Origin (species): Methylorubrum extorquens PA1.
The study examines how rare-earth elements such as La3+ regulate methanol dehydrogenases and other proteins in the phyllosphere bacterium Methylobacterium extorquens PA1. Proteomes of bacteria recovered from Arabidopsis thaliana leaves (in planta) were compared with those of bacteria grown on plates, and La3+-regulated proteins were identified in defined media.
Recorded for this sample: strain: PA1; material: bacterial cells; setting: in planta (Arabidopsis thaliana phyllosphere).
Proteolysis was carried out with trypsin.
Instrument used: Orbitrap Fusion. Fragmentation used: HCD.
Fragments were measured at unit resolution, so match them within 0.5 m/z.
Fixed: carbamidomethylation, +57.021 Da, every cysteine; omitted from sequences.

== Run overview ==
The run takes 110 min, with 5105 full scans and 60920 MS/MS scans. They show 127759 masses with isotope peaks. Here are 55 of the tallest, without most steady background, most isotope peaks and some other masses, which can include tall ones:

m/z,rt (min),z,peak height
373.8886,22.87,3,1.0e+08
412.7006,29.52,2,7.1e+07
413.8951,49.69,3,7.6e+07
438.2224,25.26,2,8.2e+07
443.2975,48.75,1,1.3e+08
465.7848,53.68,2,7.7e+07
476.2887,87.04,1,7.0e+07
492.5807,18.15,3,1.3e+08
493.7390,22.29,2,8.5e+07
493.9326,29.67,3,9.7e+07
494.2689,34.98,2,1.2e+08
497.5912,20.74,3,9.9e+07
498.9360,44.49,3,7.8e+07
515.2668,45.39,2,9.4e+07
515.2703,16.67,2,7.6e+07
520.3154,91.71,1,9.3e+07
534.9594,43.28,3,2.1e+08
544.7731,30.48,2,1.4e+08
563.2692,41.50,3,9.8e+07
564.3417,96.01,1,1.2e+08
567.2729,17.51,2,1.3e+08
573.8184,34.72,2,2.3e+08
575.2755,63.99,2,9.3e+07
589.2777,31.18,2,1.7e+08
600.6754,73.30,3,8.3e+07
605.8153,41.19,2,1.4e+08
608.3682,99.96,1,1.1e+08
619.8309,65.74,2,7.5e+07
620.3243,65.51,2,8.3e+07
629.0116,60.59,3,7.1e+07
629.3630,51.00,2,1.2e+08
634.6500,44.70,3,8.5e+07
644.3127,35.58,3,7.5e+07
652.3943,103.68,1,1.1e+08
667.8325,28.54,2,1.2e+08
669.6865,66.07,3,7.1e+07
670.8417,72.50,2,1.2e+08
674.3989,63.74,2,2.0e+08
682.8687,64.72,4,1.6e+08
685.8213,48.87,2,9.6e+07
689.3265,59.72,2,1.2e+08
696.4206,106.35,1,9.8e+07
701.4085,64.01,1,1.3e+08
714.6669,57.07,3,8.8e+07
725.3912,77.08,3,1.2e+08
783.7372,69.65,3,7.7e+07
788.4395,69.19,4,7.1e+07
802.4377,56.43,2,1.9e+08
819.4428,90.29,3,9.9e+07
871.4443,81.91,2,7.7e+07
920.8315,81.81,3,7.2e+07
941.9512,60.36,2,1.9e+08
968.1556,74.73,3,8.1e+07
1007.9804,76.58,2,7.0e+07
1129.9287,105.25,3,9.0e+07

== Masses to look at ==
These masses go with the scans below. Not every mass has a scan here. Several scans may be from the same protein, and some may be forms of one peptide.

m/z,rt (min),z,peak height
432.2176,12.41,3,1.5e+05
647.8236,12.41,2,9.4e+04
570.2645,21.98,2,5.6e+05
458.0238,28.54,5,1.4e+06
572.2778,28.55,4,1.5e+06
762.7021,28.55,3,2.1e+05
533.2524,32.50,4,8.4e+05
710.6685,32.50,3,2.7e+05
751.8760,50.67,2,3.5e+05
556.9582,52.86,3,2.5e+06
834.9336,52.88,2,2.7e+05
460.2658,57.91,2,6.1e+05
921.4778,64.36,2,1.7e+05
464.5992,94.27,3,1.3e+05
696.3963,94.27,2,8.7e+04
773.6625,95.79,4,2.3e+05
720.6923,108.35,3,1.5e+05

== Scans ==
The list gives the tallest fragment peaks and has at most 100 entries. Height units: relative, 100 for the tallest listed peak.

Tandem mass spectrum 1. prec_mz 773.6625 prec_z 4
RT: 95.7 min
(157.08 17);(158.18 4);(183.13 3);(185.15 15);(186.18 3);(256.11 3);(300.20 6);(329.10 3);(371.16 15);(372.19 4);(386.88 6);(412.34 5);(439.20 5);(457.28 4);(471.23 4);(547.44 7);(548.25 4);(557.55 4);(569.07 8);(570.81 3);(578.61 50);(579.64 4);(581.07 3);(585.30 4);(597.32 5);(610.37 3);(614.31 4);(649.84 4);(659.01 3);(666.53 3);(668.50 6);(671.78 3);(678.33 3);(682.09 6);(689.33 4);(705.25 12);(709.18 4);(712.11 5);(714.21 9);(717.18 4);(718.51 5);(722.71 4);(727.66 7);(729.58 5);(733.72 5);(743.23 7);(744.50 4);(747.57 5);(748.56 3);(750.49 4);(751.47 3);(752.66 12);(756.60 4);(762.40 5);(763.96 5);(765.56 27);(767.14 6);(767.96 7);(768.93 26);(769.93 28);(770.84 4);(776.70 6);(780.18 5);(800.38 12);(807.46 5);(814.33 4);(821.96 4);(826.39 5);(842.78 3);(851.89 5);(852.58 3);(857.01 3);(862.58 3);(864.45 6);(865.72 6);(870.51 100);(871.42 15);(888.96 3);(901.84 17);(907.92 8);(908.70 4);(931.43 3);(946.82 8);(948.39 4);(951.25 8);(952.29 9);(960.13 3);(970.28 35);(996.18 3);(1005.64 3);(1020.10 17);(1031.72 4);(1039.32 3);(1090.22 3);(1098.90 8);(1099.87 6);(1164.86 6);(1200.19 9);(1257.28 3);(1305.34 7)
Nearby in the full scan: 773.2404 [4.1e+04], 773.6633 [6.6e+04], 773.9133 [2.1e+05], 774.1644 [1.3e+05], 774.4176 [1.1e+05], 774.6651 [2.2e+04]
Likeliest peptide: ALADLPLAMSAHVVFTALDPERPATLSER (prob. 99%)
Source protein: beta-N-acetylhexosaminidase (Mchl_3707, B7KWG9, Methylorubrum extorquens)
What each peak is:
- 870.51: y24+++
- 578.61: y10++
- 970.28: y27+++
- 765.56: b8
- 768.93: b15++
- 157.08: a2 or y1-H2O
- 185.15: b2
- 371.16: b4
- 800.38: y22+++ or b23-H2O+++
- 1098.90: y20++
- 951.25: y17++
- 372.19: b4 isotope
- 256.11: b3

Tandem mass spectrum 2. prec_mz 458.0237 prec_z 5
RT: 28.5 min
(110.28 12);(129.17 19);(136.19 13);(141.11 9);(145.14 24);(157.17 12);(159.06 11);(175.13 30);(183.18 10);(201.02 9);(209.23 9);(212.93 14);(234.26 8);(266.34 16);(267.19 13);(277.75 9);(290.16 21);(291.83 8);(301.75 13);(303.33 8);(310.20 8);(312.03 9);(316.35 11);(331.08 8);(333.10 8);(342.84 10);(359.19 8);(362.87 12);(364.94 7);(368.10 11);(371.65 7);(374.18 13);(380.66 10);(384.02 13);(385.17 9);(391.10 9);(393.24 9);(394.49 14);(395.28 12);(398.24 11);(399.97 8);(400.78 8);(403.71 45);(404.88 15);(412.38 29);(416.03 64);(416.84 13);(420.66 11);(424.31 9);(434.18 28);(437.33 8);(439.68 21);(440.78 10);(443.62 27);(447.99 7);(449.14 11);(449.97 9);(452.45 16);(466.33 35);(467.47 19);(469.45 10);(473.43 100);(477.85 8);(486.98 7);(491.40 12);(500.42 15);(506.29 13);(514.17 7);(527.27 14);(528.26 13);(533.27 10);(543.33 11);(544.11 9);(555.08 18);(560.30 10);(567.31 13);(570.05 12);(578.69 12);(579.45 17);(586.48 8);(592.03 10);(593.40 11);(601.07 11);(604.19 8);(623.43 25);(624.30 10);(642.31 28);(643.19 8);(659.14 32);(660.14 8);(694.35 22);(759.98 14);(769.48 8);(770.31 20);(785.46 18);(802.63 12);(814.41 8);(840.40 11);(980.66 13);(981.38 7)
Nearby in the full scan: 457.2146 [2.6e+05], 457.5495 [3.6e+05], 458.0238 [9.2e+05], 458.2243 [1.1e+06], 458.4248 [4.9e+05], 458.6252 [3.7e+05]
Likeliest peptide: (-17.03)-QYHDDQVTAHKNATDLYKR (prob. 99%)
Source protein: DUF305 domain-containing protein (BK022_13360, A0A1S1P4R1, Methylorubrum extorquens)
What each peak is:
- 473.43: y12+++
- 416.03: y10+++
- 466.33: y3
- 659.14: y11++
- 175.13: y1
- 642.31: b5
- 623.43: y10++
- 694.35: y5
- 770.31: b6
- 555.08: y9++
- 579.45: y4
- 527.27: b4
- 136.19: Y immonium
- 980.66: y8
- 157.17: y1-H2O
- 643.19: b5 isotope
- 303.33: y2

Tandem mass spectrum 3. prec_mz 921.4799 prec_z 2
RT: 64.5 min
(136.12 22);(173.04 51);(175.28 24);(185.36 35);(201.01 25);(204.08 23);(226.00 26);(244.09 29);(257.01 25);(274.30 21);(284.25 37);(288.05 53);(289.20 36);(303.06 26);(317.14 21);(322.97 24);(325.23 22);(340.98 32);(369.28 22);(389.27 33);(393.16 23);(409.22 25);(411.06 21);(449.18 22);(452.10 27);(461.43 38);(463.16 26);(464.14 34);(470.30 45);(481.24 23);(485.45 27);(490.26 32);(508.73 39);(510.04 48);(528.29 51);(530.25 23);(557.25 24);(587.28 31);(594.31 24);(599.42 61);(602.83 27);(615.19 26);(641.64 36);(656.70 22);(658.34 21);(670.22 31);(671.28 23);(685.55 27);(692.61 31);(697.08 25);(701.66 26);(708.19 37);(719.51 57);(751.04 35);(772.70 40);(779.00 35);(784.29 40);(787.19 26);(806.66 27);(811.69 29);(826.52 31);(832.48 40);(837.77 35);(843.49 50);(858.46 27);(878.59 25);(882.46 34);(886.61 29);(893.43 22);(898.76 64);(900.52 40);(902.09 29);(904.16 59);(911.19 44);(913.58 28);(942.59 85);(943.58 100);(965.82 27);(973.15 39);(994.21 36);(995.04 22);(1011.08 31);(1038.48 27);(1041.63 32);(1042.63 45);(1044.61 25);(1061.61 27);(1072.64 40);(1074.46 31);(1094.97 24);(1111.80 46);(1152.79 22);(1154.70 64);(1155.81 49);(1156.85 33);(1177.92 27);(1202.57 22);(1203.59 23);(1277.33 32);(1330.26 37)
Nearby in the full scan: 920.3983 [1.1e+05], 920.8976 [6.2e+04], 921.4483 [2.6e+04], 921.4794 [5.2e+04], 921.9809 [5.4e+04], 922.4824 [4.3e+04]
Likeliest peptide: AETGETVLVVEDEPVVR (prob. 99%)
Source protein: histidine kinase (TK0001_5479, A0A2N9AXI7, Methylorubrum extorquens)
What each peak is:
- 942.59: y8
- 1154.70: y10
- 599.42: y5
- 843.49: y7
- 1155.81: y10 isotope
- 470.30: y4 or b5-H2O
- 900.52: b9
- 1041.63: y9
- 201.01: b2
- 175.28: y1
- 274.30: y2

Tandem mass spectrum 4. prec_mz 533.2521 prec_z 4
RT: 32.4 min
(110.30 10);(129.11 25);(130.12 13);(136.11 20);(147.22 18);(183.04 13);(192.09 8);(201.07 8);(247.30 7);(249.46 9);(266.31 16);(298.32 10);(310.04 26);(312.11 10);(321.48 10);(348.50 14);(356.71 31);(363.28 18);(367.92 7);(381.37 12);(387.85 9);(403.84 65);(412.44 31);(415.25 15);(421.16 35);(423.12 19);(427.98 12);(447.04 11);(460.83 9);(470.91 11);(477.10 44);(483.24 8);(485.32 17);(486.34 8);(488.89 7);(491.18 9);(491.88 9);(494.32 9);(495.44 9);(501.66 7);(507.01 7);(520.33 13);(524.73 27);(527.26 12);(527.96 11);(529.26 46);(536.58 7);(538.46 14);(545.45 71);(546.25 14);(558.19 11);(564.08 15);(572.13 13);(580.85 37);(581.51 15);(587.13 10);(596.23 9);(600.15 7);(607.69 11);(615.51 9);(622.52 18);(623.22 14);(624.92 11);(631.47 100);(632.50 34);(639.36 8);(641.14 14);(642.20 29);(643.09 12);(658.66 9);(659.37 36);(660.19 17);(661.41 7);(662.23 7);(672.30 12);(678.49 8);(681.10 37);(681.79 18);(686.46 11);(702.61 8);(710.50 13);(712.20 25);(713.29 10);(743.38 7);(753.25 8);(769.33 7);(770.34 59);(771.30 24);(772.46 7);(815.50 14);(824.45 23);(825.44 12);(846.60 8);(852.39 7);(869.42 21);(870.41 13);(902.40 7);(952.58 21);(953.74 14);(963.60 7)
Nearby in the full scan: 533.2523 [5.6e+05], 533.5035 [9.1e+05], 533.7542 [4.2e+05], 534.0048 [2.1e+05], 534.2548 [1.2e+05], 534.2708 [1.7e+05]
Relative to scan 2, the neutral mass is about 156.10 Da lighter. The peaks in common include scan 2's b4, b5 and b6. Moved by the same mass, divided by the ion's charge: scan 2's y2 to 147.22 (y1 here), y5 to 538.46 (y4 here), y8 to 824.45 (y7 here), y10++ to 545.45 (y9++ here), y11++ to 580.85 (y10++ here).
Likeliest peptide: (-17.03)-QYHDDQVTAHKNATDLYK (prob. 99%)
Source protein: DUF305 domain-containing protein (BK022_13360, A0A1S1P4R1, Methylorubrum extorquens)
What each peak is:
- 631.47: y11++
- 545.45: y9++
- 770.34: b6
- 681.10: y12++
- 580.85: y10++
- 642.20: b5
- 771.30: b6 isotope
- 824.45: y7
- 952.58: y8
- 869.42: b7
- 136.11: Y immonium
- 147.22: y1
- 953.74: y8 isotope
- 538.46: y4
- 870.41: b7 isotope
- 520.33: y4-H2O
- 710.50: y6
- 527.26: b4
- 825.44: y7 isotope
- 643.09: b5 isotope
- 639.36: y5
- 753.25: b6-NH3
- 852.39: b7-NH3
- 247.30: a2

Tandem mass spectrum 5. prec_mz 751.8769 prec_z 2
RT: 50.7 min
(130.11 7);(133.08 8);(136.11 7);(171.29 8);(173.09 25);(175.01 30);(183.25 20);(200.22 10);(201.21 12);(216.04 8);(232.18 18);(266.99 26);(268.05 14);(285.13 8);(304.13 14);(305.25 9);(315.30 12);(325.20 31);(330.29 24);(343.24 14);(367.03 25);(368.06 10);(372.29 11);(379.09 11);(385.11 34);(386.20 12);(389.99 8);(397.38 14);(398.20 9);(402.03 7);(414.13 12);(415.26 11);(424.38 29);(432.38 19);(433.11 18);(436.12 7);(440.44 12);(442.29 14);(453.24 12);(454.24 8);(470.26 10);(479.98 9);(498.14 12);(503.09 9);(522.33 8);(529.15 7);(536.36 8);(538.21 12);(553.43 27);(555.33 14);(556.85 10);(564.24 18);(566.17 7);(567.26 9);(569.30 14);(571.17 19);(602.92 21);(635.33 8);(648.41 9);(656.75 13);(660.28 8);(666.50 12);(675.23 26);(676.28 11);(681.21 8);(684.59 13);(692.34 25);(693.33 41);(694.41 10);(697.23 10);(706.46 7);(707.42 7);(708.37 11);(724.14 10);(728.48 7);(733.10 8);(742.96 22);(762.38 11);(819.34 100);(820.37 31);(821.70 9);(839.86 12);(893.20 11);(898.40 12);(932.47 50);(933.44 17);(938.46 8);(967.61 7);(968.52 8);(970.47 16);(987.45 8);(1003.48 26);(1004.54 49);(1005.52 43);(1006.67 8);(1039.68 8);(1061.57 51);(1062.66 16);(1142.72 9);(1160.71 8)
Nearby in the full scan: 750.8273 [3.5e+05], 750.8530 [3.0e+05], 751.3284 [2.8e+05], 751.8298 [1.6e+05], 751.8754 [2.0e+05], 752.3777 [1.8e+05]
Likeliest peptide: AGLTVEIGNTDAEGR (prob. 99%)
Source protein: Leucine aminopeptidase (TK0001_2792, A0A2N9APW5, Methylorubrum extorquens)
What each peak is:
- 819.34: y8
- 1061.57: y10
- 932.47: y9
- 325.20: b4-H2O
- 820.37: y8 isotope
- 175.01: y1
- 424.38: b5-H2O
- 553.43: b6-H2O
- 742.96: parent-H2O++
- 432.38: y4
- 571.17: b6
- 232.18: y2
- 933.44: y9 isotope
- 1062.66: y10 isotope
- 343.24: b4
- 442.29: b5
- 684.59: b7
- 414.13: y4-H2O or a5
- 315.30: a4
- 762.38: y7
- 1142.72: b12
- 648.41: y6
- 1160.71: y11
- 938.46: b10-H2O
- 707.42: y14-H2O++
- 529.15: y5-H2O

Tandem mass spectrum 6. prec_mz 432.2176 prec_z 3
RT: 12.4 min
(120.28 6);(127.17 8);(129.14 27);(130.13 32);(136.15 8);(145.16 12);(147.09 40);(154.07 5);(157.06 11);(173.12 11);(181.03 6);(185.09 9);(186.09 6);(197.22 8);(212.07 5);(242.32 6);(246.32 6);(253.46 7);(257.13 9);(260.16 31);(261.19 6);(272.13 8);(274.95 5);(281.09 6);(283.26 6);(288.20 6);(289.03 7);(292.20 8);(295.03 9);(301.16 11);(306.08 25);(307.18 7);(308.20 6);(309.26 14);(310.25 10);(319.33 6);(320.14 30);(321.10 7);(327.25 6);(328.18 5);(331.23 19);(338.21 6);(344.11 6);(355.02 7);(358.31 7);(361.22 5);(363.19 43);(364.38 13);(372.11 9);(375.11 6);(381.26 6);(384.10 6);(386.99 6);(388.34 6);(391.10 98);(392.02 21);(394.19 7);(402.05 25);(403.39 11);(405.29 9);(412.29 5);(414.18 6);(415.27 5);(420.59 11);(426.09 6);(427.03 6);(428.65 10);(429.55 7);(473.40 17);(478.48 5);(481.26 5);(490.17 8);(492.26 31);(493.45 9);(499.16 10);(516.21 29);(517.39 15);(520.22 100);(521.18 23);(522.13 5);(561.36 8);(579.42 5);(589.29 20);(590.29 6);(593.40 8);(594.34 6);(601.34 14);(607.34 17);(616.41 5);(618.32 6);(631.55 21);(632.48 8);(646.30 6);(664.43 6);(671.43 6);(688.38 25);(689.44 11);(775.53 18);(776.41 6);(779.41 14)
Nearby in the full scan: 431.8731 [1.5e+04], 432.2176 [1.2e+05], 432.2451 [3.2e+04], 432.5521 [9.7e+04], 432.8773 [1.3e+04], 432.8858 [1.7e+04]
Likeliest peptide: RYAESGDNAALK (prob. 99%)
Source protein: DUF305 domain-containing protein (BK022_13360, A0A1S1P4R1, Methylorubrum extorquens)
What each peak is:
- 520.22: b4
- 391.10: b3
- 363.19: a3
- 147.09: y1
- 260.16: y2
- 320.14: b2
- 516.21: y5
- 129.14: a1 or y1-H2O
- 688.38: y7
- 521.18: b4 isotope
- 392.02: b3 isotope
- 589.29: b5-H2O
- 331.23: y3
- 775.53: y8
- 607.34: b5
- 779.41: b7
- 689.44: y7 isotope
- 136.15: Y immonium
- 292.20: a2
- 664.43: b6
- 776.41: y8 isotope

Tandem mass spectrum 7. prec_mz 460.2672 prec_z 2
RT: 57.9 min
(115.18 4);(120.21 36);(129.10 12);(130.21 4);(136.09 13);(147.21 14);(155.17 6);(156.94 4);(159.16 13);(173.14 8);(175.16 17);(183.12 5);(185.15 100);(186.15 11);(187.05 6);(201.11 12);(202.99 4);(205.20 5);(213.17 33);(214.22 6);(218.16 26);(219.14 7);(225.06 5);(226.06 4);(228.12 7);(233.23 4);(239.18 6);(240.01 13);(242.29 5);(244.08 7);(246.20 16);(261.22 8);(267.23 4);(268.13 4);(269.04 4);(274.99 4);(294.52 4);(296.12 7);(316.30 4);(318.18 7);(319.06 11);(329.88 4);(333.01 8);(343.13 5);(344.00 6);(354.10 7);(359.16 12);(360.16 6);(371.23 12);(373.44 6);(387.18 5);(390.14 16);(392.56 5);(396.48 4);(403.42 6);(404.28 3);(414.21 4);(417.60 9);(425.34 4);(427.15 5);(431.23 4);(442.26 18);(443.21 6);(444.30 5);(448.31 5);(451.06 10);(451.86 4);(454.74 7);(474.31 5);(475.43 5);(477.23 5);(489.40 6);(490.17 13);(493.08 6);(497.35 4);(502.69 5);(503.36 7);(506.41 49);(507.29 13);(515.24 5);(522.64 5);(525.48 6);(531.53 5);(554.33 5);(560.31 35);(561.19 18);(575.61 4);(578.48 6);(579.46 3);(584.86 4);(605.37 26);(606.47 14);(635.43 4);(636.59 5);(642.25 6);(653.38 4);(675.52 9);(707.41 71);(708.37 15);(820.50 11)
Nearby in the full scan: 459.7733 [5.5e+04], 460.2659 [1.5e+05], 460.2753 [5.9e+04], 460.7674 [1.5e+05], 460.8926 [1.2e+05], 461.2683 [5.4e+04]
Likeliest peptide: VLFGLGDAK (prob. 99%)
Source protein: Leucine aminopeptidase (TK0001_2792, A0A2N9APW5, Methylorubrum extorquens)
What each peak is:
- 185.15: a2
- 707.41: y7
- 120.21: F immonium
- 560.31: y6
- 213.17: b2
- 218.16: y2
- 390.14: y4
- 708.37: y7 isotope
- 147.21: y1
- 129.10: y1-H2O
- 201.11: y2-NH3
- 820.50: y8
- 503.36: y5

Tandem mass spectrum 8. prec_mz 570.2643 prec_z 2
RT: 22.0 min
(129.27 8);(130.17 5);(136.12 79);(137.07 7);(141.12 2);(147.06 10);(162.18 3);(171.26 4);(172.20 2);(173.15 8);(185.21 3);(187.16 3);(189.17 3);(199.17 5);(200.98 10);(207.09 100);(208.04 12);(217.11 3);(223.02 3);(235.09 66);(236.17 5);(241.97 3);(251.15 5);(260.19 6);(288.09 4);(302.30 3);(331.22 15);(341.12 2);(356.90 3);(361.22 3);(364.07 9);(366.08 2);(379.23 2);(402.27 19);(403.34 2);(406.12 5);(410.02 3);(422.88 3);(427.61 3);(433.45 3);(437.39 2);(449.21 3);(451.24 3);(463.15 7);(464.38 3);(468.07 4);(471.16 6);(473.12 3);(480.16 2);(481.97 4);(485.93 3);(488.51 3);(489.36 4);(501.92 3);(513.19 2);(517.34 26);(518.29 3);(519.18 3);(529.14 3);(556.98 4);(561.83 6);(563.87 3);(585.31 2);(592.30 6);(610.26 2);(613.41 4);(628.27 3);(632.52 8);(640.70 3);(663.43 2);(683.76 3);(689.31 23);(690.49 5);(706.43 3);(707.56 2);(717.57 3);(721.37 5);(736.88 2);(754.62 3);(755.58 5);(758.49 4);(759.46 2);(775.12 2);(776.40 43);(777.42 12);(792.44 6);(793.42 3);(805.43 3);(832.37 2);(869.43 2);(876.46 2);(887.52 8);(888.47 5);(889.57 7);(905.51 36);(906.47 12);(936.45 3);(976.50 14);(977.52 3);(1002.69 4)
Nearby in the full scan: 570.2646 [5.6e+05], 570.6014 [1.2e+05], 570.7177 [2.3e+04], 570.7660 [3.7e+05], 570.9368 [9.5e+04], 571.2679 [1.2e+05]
Relative to scan 6, the neutral mass is about 155.12 Da lighter. Shared peaks include scan 6's y1, y2 and y3.
Likeliest peptide: YAESGDN(+0.98)AALK (prob. 98%)
Source protein: DUF305 domain-containing protein (BK022_13360, A0A1S1P4R1, Methylorubrum extorquens)
What each peak is:
- 207.09: a2
- 235.09: b2
- 776.40: y8
- 905.51: y9
- 517.34: y5
- 689.31: y7
- 402.27: y4
- 331.22: y3
- 976.50: y10
- 906.47: y9 isotope
- 777.42: y8 isotope
- 147.06: y1
- 364.07: b3
- 260.19: y2
- 690.49: y7 isotope
- 518.29: y5 isotope
- 977.52: y10 isotope
- 451.24: b4
- 217.11: b2-H2O
- 403.34: y4 isotope

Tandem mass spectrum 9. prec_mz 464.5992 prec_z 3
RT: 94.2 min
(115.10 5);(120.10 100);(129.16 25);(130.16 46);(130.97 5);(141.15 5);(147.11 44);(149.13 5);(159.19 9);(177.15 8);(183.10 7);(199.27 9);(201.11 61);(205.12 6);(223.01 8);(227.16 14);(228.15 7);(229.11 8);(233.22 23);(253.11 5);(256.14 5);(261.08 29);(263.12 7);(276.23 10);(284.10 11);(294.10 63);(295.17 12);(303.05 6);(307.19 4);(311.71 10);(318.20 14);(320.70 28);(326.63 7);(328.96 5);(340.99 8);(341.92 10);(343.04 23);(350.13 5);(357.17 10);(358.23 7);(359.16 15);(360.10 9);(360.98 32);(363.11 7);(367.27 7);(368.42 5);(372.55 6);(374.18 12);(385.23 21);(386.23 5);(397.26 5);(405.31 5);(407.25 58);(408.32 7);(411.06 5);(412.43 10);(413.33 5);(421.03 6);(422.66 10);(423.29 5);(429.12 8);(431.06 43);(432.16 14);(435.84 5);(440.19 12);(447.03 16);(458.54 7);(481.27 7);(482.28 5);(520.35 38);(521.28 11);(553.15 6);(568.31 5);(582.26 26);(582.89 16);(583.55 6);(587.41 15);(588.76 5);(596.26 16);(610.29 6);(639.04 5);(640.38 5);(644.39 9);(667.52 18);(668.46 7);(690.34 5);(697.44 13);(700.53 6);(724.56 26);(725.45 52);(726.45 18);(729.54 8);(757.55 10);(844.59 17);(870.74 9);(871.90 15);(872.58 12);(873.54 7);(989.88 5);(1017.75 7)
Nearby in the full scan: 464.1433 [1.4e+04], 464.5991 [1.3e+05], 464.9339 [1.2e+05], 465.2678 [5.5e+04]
Likeliest peptide: DLRPWGFILFK (prob. 99%)
Source protein: beta-N-acetylhexosaminidase (Mchl_3707, B7KWG9, Methylorubrum extorquens)
What each peak is:
- 120.10: F immonium
- 294.10: y2
- 201.11: a2
- 407.25: y3
- 725.45: b6
- 147.11: y1
- 520.35: y4
- 724.56: y6
- 582.26: y9++
- 385.23: b3
- 726.45: b6 isotope
- 667.52: y5
- 872.58: b7
- 521.28: y4 isotope
- 357.17: a3
- 159.19: W immonium
- 229.11: b2
- 367.27: b3-H2O
- 408.32: y3 isotope
- 873.54: b7 isotope
- 386.23: b3 isotope
- 639.04: y10++

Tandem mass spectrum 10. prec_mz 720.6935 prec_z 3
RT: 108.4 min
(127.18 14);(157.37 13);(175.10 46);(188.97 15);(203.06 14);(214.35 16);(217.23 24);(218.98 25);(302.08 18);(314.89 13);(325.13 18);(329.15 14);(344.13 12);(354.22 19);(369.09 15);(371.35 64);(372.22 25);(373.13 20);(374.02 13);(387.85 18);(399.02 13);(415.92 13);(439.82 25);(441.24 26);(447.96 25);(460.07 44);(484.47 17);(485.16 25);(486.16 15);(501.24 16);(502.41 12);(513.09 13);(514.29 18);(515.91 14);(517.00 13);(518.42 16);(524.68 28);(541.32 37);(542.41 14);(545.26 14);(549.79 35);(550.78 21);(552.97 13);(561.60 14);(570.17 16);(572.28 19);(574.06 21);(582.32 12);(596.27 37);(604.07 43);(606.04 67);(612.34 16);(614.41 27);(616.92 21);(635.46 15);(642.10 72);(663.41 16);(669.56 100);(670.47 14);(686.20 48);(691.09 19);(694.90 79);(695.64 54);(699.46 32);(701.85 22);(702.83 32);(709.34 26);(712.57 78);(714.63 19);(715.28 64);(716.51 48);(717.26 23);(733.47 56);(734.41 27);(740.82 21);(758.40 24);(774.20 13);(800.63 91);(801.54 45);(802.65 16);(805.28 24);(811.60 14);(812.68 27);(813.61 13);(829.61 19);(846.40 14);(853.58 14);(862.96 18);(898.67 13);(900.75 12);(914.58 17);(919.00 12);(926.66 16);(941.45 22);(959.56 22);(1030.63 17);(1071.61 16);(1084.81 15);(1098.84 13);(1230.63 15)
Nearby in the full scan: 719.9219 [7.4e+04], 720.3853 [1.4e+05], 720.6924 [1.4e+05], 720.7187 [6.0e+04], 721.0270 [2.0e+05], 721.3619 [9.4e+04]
Likeliest peptide: DMGGAAAALAAAEM(+15.99)IMGAGLPVR (prob. 75%); or DM(+15.99)GGAAAALAAAEMIMGAGLPVR (prob. 20%)
Positional isomers that this scan does not fully resolve.
Source protein: Leucine aminopeptidase (TK0001_2792, A0A2N9APW5, Methylorubrum extorquens)
What each peak is, taking the likeliest candidate:
- 669.56: y7
- 800.63: y8
- 371.35: y3
- 175.10: y1
- 801.54: y8 isotope
- 541.32: y5
- 758.40: b9 or y15++
- 829.61: y17++ or b10
- 484.47: y4
- 612.34: y6
- 542.41: y5 isotope
- 670.47: y7 isotope
- 900.75: y19++

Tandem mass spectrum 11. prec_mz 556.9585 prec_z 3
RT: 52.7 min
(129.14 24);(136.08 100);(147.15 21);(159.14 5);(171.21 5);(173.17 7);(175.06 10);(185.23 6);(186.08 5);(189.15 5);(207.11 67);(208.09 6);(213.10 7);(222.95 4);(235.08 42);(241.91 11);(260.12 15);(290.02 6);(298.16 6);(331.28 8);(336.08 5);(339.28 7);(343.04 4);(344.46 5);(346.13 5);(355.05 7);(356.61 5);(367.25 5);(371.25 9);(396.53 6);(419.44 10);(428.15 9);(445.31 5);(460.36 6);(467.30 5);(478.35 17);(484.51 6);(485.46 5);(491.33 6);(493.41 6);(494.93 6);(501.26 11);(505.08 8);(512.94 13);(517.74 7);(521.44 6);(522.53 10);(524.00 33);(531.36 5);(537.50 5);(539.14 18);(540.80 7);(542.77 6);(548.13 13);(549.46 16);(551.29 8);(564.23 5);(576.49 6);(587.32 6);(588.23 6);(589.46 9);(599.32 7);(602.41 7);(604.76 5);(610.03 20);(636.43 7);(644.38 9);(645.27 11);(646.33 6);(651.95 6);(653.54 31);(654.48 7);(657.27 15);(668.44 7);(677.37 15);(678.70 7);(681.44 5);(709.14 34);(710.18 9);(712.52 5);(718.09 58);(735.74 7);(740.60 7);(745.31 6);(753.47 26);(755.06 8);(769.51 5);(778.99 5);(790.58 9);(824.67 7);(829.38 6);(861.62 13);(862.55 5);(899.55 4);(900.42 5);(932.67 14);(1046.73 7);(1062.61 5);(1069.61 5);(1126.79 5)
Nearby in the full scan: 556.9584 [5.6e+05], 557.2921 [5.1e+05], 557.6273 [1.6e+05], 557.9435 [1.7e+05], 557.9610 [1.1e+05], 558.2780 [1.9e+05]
Compared with scan 8, this peptide measures about 529.34 Da heavier. Shared peaks include scan 8's b2, y1, y2 and y3. Moved by the same mass: that scan's y5 to 1046.73 (y10 here).
Likeliest peptide: YAESGDNAALKAFAIK (prob. 99%)
Source protein: DUF305 domain-containing protein (BK022_13360, A0A1S1P4R1, Methylorubrum extorquens)
What each peak is:
- 136.08: Y immonium
- 207.11: a2
- 718.09: y14++
- 235.08: b2
- 709.14: y14-H2O++
- 524.00: y10++
- 653.54: y13++
- 129.14: y1-H2O
- 147.15: y1
- 610.03: y12++
- 478.35: y4
- 549.46: y5
- 260.12: y2
- 677.37: y6
- 932.67: y9
- 861.62: y8
- 644.38: y13-H2O++
- 790.58: y7
- 551.29: parent-H2O+++
- 331.28: y3
- 1046.73: y10
- 460.36: y4-H2O
- 531.36: y5-H2O
- 346.13: b3-H2O
- 862.55: y8 isotope

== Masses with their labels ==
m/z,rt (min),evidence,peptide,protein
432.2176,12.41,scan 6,RYAESGDNAALK,DUF305 domain-containing protein (A0A1S1P4R1)
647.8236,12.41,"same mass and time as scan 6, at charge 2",RYAESGDNAALK,DUF305 domain-containing protein (A0A1S1P4R1)
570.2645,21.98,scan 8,YAESGDN(+0.98)AALK,DUF305 domain-containing protein (A0A1S1P4R1)
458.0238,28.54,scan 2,(-17.03)-QYHDDQVTAHKNATDLYKR,DUF305 domain-containing protein (A0A1S1P4R1)
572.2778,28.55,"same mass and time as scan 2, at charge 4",(-17.03)-QYHDDQVTAHKNATDLYKR,DUF305 domain-containing protein (A0A1S1P4R1)
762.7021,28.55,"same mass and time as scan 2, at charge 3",(-17.03)-QYHDDQVTAHKNATDLYKR,DUF305 domain-containing protein (A0A1S1P4R1)
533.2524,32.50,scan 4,(-17.03)-QYHDDQVTAHKNATDLYK,DUF305 domain-containing protein (A0A1S1P4R1)
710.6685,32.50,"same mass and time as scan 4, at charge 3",(-17.03)-QYHDDQVTAHKNATDLYK,DUF305 domain-containing protein (A0A1S1P4R1)
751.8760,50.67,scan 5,AGLTVEIGNTDAEGR,Leucine aminopeptidase (A0A2N9APW5)
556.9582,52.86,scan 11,YAESGDNAALKAFAIK,DUF305 domain-containing protein (A0A1S1P4R1)
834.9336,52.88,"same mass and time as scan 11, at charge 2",YAESGDNAALKAFAIK,DUF305 domain-containing protein (A0A1S1P4R1)
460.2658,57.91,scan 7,VLFGLGDAK,Leucine aminopeptidase (A0A2N9APW5)
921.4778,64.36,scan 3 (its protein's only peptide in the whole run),AETGETVLVVEDEPVVR,histidine kinase (A0A2N9AXI7) (rests on one peptide)
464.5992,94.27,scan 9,DLRPWGFILFK,beta-N-acetylhexosaminidase (B7KWG9)
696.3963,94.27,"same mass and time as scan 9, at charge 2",DLRPWGFILFK,beta-N-acetylhexosaminidase (B7KWG9)
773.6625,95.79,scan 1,ALADLPLAMSAHVVFTALDPERPATLSER,beta-N-acetylhexosaminidase (B7KWG9)
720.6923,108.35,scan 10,DMGGAAAALAAAEM(+15.99)IMGAGLPVR (site uncertain),Leucine aminopeptidase (A0A2N9APW5)

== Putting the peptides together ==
- Scans 1 and 9: 2 peptides of beta-N-acetylhexosaminidase (Mchl_3707, B7KWG9, Methylorubrum extorquens). These scans cover residues 34-44 and 212-240 of its 343 residues.
- Scans 2, 4, 6, 8 and 11: 5 peptides of DUF305 domain-containing protein (BK022_13360, A0A1S1P4R1, Methylorubrum extorquens). These scans cover residues 128-162 of its 181 residues.
- Scans 5, 7 and 10: 3 peptides of Leucine aminopeptidase (TK0001_2792, A0A2N9APW5, Methylorubrum extorquens). These scans cover residues 70-78, 257-279 and 306-320 of its 469 residues.